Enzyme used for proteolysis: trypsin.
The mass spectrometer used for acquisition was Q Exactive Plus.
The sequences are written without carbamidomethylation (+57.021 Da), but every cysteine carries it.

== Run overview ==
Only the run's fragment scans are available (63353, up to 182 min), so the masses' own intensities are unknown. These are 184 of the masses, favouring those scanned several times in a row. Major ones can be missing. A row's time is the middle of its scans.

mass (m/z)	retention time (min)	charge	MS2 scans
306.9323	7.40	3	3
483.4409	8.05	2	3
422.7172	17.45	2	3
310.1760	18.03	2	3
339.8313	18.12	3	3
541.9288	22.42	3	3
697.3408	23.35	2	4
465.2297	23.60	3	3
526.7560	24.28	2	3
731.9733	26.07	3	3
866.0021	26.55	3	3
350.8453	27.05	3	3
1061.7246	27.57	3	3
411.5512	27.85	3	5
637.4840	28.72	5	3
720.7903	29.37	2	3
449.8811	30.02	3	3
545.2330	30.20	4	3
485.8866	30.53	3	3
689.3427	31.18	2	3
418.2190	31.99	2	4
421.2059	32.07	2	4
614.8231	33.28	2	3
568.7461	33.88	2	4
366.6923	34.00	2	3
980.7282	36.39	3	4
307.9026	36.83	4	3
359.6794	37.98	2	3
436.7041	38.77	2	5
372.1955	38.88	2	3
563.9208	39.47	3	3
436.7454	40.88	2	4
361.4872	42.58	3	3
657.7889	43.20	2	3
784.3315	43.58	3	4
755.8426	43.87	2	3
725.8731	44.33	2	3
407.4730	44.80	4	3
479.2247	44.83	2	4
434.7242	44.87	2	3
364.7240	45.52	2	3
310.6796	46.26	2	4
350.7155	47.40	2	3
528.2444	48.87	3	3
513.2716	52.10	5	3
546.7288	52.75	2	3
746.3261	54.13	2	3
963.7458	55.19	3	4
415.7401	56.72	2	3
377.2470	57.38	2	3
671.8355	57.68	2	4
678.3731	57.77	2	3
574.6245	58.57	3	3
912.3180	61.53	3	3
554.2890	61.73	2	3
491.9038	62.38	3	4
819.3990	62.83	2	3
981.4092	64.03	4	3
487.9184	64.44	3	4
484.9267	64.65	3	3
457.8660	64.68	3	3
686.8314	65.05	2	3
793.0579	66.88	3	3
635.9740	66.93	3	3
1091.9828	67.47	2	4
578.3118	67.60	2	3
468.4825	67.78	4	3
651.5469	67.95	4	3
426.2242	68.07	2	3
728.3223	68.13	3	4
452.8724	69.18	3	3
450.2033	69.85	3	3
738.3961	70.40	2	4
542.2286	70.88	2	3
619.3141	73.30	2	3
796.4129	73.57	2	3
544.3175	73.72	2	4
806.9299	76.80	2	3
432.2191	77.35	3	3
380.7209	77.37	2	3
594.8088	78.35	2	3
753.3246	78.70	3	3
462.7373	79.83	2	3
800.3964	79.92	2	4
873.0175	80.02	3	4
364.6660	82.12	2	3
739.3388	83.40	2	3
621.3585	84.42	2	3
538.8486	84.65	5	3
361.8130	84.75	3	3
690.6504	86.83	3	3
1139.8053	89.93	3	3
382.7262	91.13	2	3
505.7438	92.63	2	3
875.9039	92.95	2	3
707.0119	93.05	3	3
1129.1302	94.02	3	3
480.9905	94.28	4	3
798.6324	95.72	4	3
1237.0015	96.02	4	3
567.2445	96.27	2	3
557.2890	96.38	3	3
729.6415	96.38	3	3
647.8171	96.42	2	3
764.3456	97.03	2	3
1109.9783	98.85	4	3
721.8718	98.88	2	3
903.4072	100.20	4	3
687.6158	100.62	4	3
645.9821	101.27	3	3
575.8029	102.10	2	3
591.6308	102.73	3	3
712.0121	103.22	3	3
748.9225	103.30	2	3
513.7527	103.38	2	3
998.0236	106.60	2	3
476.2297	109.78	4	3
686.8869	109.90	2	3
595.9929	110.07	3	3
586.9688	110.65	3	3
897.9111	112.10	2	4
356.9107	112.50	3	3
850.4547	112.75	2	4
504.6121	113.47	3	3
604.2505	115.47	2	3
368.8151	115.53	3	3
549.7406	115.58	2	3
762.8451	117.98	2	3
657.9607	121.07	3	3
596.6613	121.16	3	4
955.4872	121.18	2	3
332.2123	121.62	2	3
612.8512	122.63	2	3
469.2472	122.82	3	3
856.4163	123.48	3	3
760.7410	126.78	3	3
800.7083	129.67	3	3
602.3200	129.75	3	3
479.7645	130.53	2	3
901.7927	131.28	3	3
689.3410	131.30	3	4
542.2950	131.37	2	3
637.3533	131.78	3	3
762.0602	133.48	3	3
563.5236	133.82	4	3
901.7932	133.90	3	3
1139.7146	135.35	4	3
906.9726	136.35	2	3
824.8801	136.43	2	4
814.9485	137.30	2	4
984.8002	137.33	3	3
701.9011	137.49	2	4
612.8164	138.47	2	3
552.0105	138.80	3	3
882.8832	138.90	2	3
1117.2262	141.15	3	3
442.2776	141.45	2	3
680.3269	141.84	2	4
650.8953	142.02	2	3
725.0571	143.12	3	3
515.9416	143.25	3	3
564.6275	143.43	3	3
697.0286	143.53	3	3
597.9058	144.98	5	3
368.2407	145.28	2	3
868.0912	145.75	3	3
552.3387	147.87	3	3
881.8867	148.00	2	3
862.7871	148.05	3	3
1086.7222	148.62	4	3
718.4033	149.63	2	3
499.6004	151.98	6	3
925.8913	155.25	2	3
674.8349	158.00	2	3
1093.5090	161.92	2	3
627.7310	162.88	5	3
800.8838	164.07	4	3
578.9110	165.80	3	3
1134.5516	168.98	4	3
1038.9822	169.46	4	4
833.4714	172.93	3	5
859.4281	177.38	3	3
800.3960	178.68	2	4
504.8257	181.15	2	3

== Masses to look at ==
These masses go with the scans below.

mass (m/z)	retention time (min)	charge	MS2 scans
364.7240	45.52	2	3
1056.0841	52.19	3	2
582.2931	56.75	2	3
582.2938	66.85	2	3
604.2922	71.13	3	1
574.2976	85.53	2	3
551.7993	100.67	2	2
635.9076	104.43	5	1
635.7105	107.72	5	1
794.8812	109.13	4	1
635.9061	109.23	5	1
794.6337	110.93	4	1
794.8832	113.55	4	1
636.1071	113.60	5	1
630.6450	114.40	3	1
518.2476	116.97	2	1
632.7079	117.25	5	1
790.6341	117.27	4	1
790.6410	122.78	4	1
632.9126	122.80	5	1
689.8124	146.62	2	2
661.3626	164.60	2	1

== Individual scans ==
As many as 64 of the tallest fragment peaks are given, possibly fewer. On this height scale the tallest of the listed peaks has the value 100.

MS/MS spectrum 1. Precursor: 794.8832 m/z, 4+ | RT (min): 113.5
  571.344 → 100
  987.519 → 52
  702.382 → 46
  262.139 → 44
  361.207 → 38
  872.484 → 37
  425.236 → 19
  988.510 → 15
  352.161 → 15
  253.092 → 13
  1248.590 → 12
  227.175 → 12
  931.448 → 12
Call: VLVDHFGYTTDGKHEQDM(+15.99)VN(+0.98)GIMPIVDK via the M+1 peak
How sure: 0.90
Alternative assignments: none
Fragment annotation:
mz,ion
571.344,y5
987.519,y9
702.382,y6
262.139,y2
361.207,y3
872.484,y8
425.236,internal PIVD
352.161,internal VDH
253.092,internal DH
1248.590,b11

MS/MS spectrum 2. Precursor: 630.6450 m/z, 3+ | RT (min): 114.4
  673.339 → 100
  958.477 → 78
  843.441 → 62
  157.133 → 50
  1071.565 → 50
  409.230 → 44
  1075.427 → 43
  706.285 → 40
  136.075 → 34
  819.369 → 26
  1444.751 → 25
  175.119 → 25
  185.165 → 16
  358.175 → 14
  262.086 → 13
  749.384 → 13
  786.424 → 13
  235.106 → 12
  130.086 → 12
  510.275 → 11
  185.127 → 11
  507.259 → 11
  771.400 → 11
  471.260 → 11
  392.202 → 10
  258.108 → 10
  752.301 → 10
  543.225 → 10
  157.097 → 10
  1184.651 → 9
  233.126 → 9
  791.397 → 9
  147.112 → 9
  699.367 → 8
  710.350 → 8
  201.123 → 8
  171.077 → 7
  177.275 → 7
Call: TCSPPYILN(+0.98)GIYTPHR
How sure: 0.99
Alternative assignments: none
Fragment annotation:
mz,ion
673.339,y5
958.477,y8
843.441,y7
1071.565,y9
409.230,y3
706.285,b6
136.075,imm. Y
819.369,b7
1444.751,y12
175.119,y1
358.175,internal PPY
262.086,b2
786.424,y6
510.275,y4
771.400,y13++
471.260,internal PPYI
392.202,y3-NH3
543.225,b5
1184.651,y10
699.367,internal PPYILN(+0.98)

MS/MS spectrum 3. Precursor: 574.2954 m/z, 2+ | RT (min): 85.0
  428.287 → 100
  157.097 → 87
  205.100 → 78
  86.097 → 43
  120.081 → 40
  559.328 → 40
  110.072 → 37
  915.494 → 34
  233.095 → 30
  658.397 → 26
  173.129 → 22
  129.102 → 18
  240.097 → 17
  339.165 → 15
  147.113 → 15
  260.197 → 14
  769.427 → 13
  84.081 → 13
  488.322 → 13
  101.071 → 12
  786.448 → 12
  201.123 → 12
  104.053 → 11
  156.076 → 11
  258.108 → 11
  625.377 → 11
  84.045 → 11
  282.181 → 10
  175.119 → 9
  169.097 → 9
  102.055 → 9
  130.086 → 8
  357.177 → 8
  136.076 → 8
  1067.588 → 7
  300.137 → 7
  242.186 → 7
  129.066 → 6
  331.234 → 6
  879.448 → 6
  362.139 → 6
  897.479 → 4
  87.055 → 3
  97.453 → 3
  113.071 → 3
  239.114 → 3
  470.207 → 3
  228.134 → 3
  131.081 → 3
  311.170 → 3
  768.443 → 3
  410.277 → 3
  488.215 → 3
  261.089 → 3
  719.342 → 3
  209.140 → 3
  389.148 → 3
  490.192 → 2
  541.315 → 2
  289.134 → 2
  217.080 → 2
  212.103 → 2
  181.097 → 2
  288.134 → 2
Call: TMEQVMPALK
How sure: 0.99
Alternative assignments: none
Fragment annotation:
mz,ion
428.287,y4
205.100,a2
86.097,imm. L/I
559.328,y5
915.494,y8
233.095,b2
658.397,y6
129.102,y1-H2O
240.097,internal EQ-H2O
339.165,internal EQV-H2O
147.113,y1
260.197,y2
769.427,y7-NH3
84.081,imm. K-NH3
101.071,imm. Q
786.448,y7
104.053,imm. M
258.108,internal EQ
84.045,imm. E-H2O
282.181,internal PAL
169.097,internal PA
102.055,imm. E
130.086,y1-NH3
357.177,internal EQV
300.137,internal MPA
242.186,y2-H2O
331.234,y3
362.139,b3
897.479,y8-H2O
228.134,internal QV
410.277,y4-H2O
488.215,internal MEQV
261.089,internal ME
389.148,internal MEQ
490.192,b4

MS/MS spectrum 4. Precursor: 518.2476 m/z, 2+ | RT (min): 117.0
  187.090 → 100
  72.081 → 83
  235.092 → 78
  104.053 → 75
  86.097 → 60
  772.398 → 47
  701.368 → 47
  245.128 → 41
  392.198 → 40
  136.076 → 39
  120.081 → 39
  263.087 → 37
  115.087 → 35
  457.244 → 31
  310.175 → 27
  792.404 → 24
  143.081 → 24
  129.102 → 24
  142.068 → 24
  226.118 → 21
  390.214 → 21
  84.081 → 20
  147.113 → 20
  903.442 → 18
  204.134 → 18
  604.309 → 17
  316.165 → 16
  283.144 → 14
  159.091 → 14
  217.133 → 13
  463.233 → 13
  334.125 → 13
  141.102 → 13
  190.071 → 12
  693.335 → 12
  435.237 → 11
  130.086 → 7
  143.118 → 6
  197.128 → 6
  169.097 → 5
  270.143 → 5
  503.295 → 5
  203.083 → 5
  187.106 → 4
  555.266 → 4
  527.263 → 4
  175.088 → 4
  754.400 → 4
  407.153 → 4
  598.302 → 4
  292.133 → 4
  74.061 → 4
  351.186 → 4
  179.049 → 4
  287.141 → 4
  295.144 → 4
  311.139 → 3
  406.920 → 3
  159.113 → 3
Call: no confident match

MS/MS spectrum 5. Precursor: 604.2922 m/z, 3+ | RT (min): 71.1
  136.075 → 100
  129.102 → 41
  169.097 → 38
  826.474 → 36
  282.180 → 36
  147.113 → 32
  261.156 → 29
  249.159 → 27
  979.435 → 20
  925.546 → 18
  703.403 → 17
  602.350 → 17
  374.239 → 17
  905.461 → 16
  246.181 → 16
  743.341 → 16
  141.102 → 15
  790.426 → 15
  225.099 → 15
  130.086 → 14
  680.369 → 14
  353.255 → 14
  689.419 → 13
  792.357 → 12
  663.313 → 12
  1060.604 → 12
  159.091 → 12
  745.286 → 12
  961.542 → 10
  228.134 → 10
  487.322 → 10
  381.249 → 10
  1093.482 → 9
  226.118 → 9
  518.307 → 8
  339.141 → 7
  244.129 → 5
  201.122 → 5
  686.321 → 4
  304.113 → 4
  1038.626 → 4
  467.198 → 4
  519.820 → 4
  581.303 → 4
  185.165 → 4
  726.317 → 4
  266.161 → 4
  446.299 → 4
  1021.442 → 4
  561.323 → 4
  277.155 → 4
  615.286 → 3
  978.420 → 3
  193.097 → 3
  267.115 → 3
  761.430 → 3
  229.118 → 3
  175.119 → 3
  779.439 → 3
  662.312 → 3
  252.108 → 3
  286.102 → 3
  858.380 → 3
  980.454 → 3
Call: YLSHNAGYDSTDILNK
How sure: 0.99
Alternative assignments: none
Fragment annotation:
mz,ion
136.075,imm. Y
129.102,y1-H2O
147.113,y1
261.156,y2
249.159,a2
703.403,y6
602.350,y5
374.239,y3
905.461,y8
743.341,b7
790.426,y7
225.099,internal SH
130.086,y1-NH3
228.134,internal LN
487.322,y4
339.141,internal SHN
244.129,y2-NH3
201.122,internal LS
686.321,b6
304.113,internal DST
726.317,b7-NH3
1021.442,b9
277.155,b2
615.286,b5
229.118,internal DI
252.108,internal HN
286.102,internal DST-H2O

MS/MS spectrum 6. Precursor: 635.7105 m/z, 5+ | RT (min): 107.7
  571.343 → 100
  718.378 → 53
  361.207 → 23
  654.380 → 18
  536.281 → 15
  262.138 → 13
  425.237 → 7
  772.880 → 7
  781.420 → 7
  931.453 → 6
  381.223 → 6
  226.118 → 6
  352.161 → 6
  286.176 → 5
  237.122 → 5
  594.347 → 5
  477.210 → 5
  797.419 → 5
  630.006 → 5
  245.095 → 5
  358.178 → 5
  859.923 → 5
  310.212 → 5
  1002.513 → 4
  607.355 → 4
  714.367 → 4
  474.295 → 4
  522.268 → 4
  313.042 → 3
Call: VLVDHFGYTTDGKHEQDMVNGIM(+15.99)PIVDK
How sure: 0.85
Alternative assignments: none
Fragment annotation:
mz,ion
571.343,y5
718.378,y6
361.207,y3
654.380,y6-CH4SO
262.138,y2
425.237,internal PIVD
931.453,b8
352.161,internal VDH
286.176,y5++
245.095,internal M(+15.99)P
358.178,internal IM(+15.99)P
310.212,internal PIV
1002.513,y9
474.295,y4

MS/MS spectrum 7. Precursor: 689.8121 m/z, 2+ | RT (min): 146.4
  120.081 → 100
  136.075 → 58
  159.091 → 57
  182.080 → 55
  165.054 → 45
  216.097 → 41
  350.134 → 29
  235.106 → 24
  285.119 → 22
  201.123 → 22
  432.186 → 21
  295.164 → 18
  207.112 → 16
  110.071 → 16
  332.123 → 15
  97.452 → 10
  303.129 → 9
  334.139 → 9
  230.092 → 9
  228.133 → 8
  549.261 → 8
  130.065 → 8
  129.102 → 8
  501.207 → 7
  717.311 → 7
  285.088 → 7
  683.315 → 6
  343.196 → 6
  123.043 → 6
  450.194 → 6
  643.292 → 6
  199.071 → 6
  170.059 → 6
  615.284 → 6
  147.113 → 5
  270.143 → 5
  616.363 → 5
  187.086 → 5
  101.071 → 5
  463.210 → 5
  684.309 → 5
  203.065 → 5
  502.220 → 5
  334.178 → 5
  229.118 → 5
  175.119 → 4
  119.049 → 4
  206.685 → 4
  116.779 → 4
Call: SQSFVGEFSDLY
How sure: 0.99
Alternative assignments: none
Fragment annotation:
mz,ion
120.081,imm. F
136.075,imm. Y
182.080,y1
216.097,b2
350.134,internal FSD
235.106,internal SF
285.119,b3-H2O
201.123,internal DL-CO
432.186,b4-H2O
295.164,y2
207.112,internal SF-CO
332.123,internal FSD-H2O
303.129,b3
334.139,internal GEF
549.261,b5
717.311,b7-H2O
450.194,b4
199.071,b2-NH3
101.071,imm. Q
203.065,internal SD
229.118,internal DL

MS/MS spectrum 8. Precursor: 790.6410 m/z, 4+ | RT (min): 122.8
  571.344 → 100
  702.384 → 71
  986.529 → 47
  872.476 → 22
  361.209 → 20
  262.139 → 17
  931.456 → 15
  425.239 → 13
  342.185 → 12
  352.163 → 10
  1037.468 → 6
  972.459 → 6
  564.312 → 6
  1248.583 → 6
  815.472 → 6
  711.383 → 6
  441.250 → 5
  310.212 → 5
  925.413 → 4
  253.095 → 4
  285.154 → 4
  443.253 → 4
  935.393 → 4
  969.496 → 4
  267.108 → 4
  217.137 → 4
Call: VLVDHFGYTTDGKHEQDMVNGIMPIVDK via the M+1 peak
How sure: 0.90
Alternative assignments: none
Fragment annotation:
mz,ion
571.344,y5
702.384,y6
986.529,y9
361.209,y3
262.139,y2
931.456,b8
425.239,internal PIVD
342.185,internal IMP
352.163,internal VDH
1037.468,b18++
564.312,b5
1248.583,b11
815.472,y7
711.383,b6
441.250,internal MPIV
310.212,internal PIV
253.095,internal DH
285.154,internal NGI
969.496,y9-NH3
267.108,internal HE

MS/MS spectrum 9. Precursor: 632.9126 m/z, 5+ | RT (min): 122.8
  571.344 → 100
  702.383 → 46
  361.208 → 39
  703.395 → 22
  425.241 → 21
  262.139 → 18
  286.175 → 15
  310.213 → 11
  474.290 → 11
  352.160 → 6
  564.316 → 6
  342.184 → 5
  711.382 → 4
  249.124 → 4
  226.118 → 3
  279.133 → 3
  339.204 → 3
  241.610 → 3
Call: VLVDHFGYTTDGKHEQDMVNGIMPIVDK via the M+2 peak
How sure: 0.85
Alternative assignments: none
Fragment annotation:
mz,ion
571.344,y5
702.383,y6
361.208,y3
425.241,internal PIVD
262.139,y2
286.175,y5++
310.213,internal PIV
474.290,y4
352.160,internal VDH
564.316,b5
342.184,internal IMP
711.382,b6

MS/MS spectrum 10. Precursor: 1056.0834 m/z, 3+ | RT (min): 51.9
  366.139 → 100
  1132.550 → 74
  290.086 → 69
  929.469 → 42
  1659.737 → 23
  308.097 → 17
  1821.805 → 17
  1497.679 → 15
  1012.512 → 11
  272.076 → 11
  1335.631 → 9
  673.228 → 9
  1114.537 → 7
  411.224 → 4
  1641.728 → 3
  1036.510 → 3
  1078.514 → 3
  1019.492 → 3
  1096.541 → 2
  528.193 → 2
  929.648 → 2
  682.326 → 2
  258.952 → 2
Call: no confident match

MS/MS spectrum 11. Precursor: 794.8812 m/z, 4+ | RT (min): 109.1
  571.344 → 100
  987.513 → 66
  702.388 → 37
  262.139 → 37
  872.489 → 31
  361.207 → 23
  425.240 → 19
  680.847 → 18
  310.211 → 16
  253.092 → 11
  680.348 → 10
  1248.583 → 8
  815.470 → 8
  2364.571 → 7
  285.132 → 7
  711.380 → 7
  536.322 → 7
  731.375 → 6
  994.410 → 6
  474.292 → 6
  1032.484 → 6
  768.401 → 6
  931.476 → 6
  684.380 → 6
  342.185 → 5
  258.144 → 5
Call: VLVDHFGYTTDGKHEQDM(+15.99)VN(+0.98)GIMPIVDK via the M+1 peak
How sure: 0.90
Alternative assignments: none
Fragment annotation:
mz,ion
571.344,y5
987.513,y9
702.388,y6
262.139,y2
872.489,y8
361.207,y3
425.240,internal PIVD
310.211,internal PIV
253.092,internal DH
1248.583,b11
815.470,y7
285.132,internal HF
711.380,b6
474.292,y4
768.401,b7
931.476,b8
684.380,y6-H2O
342.185,internal IMP

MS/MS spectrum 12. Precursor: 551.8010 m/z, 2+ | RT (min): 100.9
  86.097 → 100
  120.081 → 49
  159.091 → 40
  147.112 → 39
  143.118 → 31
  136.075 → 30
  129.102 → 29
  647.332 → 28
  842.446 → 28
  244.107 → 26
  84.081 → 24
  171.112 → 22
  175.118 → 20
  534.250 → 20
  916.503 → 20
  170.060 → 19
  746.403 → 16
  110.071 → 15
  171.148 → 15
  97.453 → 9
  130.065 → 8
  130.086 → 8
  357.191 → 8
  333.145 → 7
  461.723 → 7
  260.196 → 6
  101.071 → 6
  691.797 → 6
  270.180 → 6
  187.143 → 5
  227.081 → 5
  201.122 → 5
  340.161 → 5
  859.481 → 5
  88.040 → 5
Call: WGLVLGSQDK
How sure: 0.90
Alternative assignments: none
Fragment annotation:
mz,ion
86.097,imm. L/I
159.091,imm. W
147.112,y1
143.118,internal GL-CO
129.102,y1-H2O
647.332,y6
244.107,b2
84.081,imm. K-NH3
171.112,internal GL
534.250,y5
916.503,y9
746.403,y7
130.086,y1-NH3
357.191,b3
101.071,imm. Q
270.180,internal GLV
859.481,y8
88.040,imm. D

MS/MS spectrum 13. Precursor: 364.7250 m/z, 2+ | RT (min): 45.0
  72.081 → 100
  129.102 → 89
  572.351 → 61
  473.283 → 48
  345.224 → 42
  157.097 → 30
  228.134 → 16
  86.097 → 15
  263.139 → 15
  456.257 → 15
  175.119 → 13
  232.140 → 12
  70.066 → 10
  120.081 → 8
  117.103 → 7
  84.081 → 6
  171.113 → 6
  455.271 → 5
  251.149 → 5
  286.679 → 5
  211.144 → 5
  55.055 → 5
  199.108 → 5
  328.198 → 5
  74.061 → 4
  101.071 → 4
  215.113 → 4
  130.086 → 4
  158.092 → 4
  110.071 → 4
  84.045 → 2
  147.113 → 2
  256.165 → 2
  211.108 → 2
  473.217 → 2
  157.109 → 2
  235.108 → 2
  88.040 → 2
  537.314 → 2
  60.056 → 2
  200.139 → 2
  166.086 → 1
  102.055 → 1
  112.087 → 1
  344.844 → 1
Call: GVVQLGR
How sure: 0.99
Alternative assignments: none
Fragment annotation:
mz,ion
72.081,imm. V
129.102,a2
572.351,y5
473.283,y4
345.224,y3
157.097,b2
228.134,internal VQ
86.097,imm. L/I
456.257,y4-NH3
175.119,y1
232.140,y2
171.113,internal LG
455.271,y4-H2O
286.679,y5++
328.198,y3-NH3
101.071,imm. Q
215.113,y2-NH3
158.092,y1-NH3
84.045,imm. Q-NH3
256.165,b3
157.109,y1-H2O
200.139,internal VQ-CO
112.087,imm. R-NH3

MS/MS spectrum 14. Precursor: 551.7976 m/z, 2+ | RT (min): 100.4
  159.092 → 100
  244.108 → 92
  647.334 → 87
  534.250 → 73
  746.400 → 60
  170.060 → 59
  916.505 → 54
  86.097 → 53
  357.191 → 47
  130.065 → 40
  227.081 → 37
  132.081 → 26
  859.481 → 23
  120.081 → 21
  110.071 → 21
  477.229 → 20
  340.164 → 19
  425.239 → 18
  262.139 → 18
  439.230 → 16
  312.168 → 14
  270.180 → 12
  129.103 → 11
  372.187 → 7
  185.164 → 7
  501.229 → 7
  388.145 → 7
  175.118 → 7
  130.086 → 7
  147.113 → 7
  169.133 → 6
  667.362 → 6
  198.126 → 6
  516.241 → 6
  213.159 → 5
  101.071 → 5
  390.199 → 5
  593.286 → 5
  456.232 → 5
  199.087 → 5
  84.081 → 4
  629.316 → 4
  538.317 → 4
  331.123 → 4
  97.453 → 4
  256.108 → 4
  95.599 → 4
Same precursor as scan 12. The peaks in common include scan 12's b2, b3, y1, y5, y6, y7, y8 and y9.
Call: WGLVLGSQDK
How sure: 0.99
Alternative assignments: none
Fragment annotation:
mz,ion
159.092,imm. W
244.108,b2
647.334,y6
534.250,y5
746.400,y7
916.505,y9
86.097,imm. L/I
357.191,b3
859.481,y8
477.229,y4
262.139,y2
270.180,internal GLV
129.103,y1-H2O
372.187,y3-H2O
185.164,internal LV-CO
388.145,internal GSQD
130.086,y1-NH3
147.113,y1
516.241,y5-H2O
213.159,internal LV
101.071,imm. Q
390.199,y3
84.081,imm. K-NH3
629.316,y6-H2O
331.123,internal SQD

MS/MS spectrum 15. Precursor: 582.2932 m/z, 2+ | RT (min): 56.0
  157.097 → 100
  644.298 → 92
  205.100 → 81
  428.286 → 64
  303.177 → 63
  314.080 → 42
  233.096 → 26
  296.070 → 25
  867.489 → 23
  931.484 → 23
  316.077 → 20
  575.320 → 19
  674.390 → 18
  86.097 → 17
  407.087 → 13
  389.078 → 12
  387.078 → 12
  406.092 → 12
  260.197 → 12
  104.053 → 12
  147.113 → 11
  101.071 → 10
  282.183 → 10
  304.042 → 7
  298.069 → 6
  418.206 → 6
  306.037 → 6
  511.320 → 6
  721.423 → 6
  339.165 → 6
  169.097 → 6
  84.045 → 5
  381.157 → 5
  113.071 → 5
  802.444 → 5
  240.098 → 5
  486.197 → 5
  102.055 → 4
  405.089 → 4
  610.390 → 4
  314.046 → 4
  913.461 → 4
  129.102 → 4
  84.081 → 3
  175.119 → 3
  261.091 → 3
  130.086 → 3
Against scan 3, the neutral mass is about 16.00 Da heavier. Recurring here: scan 3's b2, y1, y2 and y4. Shifted by that mass: scan 3's y5 to 575.320, y6 to 674.390, y7 to 802.444, y8 to 931.484.
Call: TMEQVM(+15.99)PALK
How sure: 0.99
Alternative assignments: none
Fragment annotation:
mz,ion
205.100,a2
428.286,y4
233.096,b2
867.489,y8-CH4SO
931.484,y8
575.320,y5
674.390,y6
86.097,imm. L/I
260.197,y2
104.053,imm. M
147.113,y1
101.071,imm. Q
282.183,internal PAL
511.320,y5-CH4SO
84.045,imm. E-H2O
802.444,y7
102.055,imm. E
610.390,y6-CH4SO
129.102,y1-H2O
84.081,imm. K-NH3
130.086,y1-NH3

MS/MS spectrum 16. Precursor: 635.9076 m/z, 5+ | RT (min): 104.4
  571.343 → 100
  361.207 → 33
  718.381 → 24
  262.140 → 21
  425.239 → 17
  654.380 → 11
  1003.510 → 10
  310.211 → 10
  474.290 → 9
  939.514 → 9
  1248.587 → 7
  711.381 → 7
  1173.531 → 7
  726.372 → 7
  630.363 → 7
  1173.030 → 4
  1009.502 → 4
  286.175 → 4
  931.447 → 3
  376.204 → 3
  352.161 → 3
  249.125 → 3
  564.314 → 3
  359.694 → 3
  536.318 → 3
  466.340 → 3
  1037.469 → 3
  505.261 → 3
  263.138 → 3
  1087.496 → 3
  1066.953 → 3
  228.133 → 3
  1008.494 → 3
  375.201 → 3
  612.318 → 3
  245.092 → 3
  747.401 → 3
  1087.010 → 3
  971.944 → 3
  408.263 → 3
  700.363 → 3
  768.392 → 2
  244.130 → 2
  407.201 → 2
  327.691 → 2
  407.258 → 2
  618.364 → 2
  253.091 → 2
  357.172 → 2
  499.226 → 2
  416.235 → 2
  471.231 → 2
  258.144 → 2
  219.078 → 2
Against scan 6, this peptide measures about 0.99 Da heavier. The peaks in common include that scan's y2, y3, y4, y5, y5++ and y6. Moved by the same mass: that scan's y9 to 1003.510.
Call: VLVDHFGYTTDGKHEQDMVN(+0.98)GIM(+15.99)PIVDK
How sure: 0.90
Alternative assignments: none
Fragment annotation:
mz,ion
571.343,y5
361.207,y3
718.381,y6
262.140,y2
425.239,internal PIVD
654.380,y6-CH4SO
1003.510,y9
310.211,internal PIV
474.290,y4
939.514,y9-CH4SO
1248.587,b11
711.381,b6
1173.531,b21++ 13C
1173.030,b21++
286.175,y5++
352.161,internal VDH
564.314,b5
359.694,y6++
536.318,a5
1037.469,b18++
1087.010,b19++
971.944,b17++
700.363,y6-H2O
768.392,b7
244.130,y2-H2O
253.091,internal DH
499.226,internal VDHF
416.235,y7++

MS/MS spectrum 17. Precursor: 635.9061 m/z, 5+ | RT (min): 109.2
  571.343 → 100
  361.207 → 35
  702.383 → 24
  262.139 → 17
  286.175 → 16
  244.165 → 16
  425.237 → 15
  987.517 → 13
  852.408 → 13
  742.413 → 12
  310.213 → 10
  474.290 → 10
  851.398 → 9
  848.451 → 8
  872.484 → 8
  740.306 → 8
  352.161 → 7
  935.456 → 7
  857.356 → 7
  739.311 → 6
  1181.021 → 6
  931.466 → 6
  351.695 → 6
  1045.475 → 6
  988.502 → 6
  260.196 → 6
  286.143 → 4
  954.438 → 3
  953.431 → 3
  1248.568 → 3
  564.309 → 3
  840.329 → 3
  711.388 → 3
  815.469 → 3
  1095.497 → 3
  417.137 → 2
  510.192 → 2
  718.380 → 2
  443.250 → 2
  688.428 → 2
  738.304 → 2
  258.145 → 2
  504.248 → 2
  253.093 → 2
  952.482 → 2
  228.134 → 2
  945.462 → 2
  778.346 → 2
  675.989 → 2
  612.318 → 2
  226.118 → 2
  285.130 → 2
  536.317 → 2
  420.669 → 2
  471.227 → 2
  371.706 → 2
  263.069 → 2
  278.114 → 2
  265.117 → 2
Same precursor as scan 16, but 5 min later. A modification may sit on another residue here, which would move the fragments between the two sites. Recurring here: that scan's b5, b6, y2, y3, y4, y5 and y5++.
Call: VLVDHFGYTTDGKHEQDM(+15.99)VN(+0.98)GIMPIVDK
How sure: 0.90
Alternative assignments: none
Fragment annotation:
mz,ion
571.343,y5
361.207,y3
702.383,y6
262.139,y2
286.175,y5++
425.237,internal PIVD
987.517,y9
310.213,internal PIV
474.290,y4
872.484,y8
352.161,internal VDH
1181.021,b21++
931.466,b8
351.695,y6++
1045.475,b18++
564.309,b5
711.388,b6
815.469,y7
510.192,internal HEQD
253.093,internal DH
536.317,a5
263.069,internal DM(+15.99)
265.117,internal YT

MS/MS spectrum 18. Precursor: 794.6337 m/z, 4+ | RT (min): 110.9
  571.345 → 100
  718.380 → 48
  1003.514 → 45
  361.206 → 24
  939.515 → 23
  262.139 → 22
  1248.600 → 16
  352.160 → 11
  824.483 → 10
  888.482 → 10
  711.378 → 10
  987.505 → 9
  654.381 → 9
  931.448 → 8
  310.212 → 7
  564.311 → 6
The same neutral mass as scan 16, at another charge, but 6 min later. The peaks in common include that scan's b5, b6, b11, y2, y3, y5, y6 and y9.
Call: VLVDHFGYTTDGKHEQDMVN(+0.98)GIM(+15.99)PIVDK
How sure: 0.90
Alternative assignments: none
Fragment annotation:
mz,ion
571.345,y5
718.380,y6
1003.514,y9
361.206,y3
939.515,y9-CH4SO
262.139,y2
1248.600,b11
352.160,internal VDH
824.483,y8-CH4SO
888.482,y8
711.378,b6
654.381,y6-CH4SO
310.212,internal PIV
564.311,b5

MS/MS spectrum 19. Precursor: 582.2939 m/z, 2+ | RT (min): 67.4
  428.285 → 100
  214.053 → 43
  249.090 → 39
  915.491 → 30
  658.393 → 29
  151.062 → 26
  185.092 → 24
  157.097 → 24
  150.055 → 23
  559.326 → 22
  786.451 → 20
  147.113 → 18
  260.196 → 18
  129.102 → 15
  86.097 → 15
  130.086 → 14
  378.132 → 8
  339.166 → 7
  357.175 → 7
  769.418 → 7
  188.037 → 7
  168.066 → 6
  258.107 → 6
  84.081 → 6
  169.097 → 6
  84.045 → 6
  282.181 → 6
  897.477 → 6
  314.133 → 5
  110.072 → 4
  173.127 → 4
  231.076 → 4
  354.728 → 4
The same precursor as scan 15, but 11 min later. A modification may sit on another residue here, which would move the fragments between the two sites. Shared peaks include that scan's y1, y2 and y4.
Call: TM(+15.99)EQVMPALK
How sure: 0.99
Alternative assignments: none
Fragment annotation:
mz,ion
428.285,y4
249.090,b2
915.491,y8
658.393,y6
185.092,b2-CH4SO
559.326,y5
786.451,y7
147.113,y1
260.196,y2
129.102,y1-H2O
86.097,imm. L/I
130.086,y1-NH3
378.132,b3
339.166,internal EQV-H2O
357.175,internal EQV
769.418,y7-NH3
258.107,internal EQ
84.081,imm. K-NH3
169.097,internal PA
84.045,imm. E-H2O
282.181,internal PAL
897.477,y8-H2O
314.133,b3-CH4SO
231.076,b2-H2O

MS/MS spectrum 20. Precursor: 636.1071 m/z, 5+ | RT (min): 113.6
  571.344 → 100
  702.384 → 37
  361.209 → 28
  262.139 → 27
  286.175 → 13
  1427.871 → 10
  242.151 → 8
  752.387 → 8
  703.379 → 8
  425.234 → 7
Call: VLVDHFGYTTDGKHEQDM(+15.99)VN(+0.98)GIMPIVDK via the M+1 peak
How sure: 0.55
Alternative assignments: none
Fragment annotation:
mz,ion
571.344,y5
702.384,y6
361.209,y3
262.139,y2
286.175,y5++

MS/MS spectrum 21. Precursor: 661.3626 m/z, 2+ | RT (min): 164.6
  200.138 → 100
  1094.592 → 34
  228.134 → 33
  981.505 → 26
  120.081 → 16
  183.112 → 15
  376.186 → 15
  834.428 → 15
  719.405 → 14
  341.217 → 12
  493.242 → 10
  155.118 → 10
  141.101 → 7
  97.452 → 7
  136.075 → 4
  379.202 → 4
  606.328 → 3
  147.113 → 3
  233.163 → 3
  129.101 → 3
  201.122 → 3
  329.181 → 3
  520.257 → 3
Call: NILFDLLNTMK
How sure: 0.99
Alternative assignments: none
Fragment annotation:
mz,ion
200.138,a2
1094.592,y9
228.134,b2
981.505,y8
120.081,imm. F
376.186,internal LFD
834.428,y7
719.405,y6
341.217,b3
493.242,y4
379.202,y3
606.328,y5
147.113,y1
129.101,y1-H2O
329.181,internal LNT

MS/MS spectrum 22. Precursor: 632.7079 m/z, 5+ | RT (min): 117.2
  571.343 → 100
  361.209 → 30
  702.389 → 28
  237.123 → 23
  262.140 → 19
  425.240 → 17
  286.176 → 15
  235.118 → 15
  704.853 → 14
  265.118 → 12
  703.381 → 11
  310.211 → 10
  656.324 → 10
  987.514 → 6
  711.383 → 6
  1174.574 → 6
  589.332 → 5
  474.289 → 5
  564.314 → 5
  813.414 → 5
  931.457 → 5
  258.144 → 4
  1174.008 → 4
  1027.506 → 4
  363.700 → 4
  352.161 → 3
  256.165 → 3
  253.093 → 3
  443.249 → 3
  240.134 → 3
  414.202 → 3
Against scan 17, this peptide measures about 15.99 Da lighter. Recurring here: that scan's b8, y2, y3, y4, y5, y5++, y6 and y9.
Call: VLVDHFGYTTDGKHEQDMVN(+0.98)GIMPIVDK
How sure: 0.90
Alternative assignments: none
Fragment annotation:
mz,ion
571.343,y5
361.209,y3
702.389,y6
237.123,internal YT-CO
262.140,y2
425.240,internal PIVD
286.176,y5++
265.118,internal YT
310.211,internal PIV
987.514,y9
711.383,b6
474.289,y4
564.314,b5
931.457,b8
352.161,internal VDH
253.093,internal DH

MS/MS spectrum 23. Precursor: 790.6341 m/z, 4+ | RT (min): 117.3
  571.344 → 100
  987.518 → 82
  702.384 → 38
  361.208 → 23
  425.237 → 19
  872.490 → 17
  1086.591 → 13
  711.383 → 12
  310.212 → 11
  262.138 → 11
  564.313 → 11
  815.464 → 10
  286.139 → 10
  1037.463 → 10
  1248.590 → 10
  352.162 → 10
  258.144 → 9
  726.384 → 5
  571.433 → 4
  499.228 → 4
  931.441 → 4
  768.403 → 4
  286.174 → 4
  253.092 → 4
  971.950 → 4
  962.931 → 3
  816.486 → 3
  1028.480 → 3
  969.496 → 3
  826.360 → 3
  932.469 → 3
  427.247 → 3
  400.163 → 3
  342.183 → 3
Same neutral mass as scan 22, at another charge and at about the same time. The peaks in common include that scan's b5, b6, y2, y3, y5, y5++, y6 and y9.
Call: VLVDHFGYTTDGKHEQDMVN(+0.98)GIMPIVDK
How sure: 0.90
Alternative assignments: none
Fragment annotation:
mz,ion
571.344,y5
987.518,y9
702.384,y6
361.208,y3
425.237,internal PIVD
872.490,y8
1086.591,y10
711.383,b6
310.212,internal PIV
262.138,y2
564.313,b5
815.464,y7
286.139,internal N(+0.98)GI
1037.463,b18++
1248.590,b11
352.162,internal VDH
499.228,internal VDHF
768.403,b7
286.174,y5++
253.092,internal DH
971.950,b17++
969.496,y9-H2O
400.163,internal DHF
342.183,internal IMP

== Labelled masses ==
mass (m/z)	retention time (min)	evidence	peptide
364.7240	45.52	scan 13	GVVQLGR
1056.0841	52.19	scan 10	unassigned
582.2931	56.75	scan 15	TMEQVM(+15.99)PALK
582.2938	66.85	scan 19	TM(+15.99)EQVMPALK
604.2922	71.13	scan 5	YLSHNAGYDSTDILNK
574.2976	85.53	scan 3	TMEQVMPALK
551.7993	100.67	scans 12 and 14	WGLVLGSQDK
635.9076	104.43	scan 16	VLVDHFGYTTDGKHEQDMVN(+0.98)GIM(+15.99)PIVDK
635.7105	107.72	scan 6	VLVDHFGYTTDGKHEQDMVNGIM(+15.99)PIVDK
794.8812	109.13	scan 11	VLVDHFGYTTDGKHEQDM(+15.99)VN(+0.98)GIMPIVDK via the M+1 peak
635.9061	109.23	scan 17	VLVDHFGYTTDGKHEQDM(+15.99)VN(+0.98)GIMPIVDK
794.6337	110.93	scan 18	VLVDHFGYTTDGKHEQDMVN(+0.98)GIM(+15.99)PIVDK
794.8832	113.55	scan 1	VLVDHFGYTTDGKHEQDM(+15.99)VN(+0.98)GIMPIVDK via the M+1 peak
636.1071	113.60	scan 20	VLVDHFGYTTDGKHEQDM(+15.99)VN(+0.98)GIMPIVDK via the M+1 peak (uncertain)
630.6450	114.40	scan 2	TCSPPYILN(+0.98)GIYTPHR
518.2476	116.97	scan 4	unassigned
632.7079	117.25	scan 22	VLVDHFGYTTDGKHEQDMVN(+0.98)GIMPIVDK
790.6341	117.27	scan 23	VLVDHFGYTTDGKHEQDMVN(+0.98)GIMPIVDK
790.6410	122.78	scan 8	VLVDHFGYTTDGKHEQDMVNGIMPIVDK via the M+1 peak
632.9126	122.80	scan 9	VLVDHFGYTTDGKHEQDMVNGIMPIVDK via the M+2 peak
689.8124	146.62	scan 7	SQSFVGEFSDLY
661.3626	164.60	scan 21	NILFDLLNTMK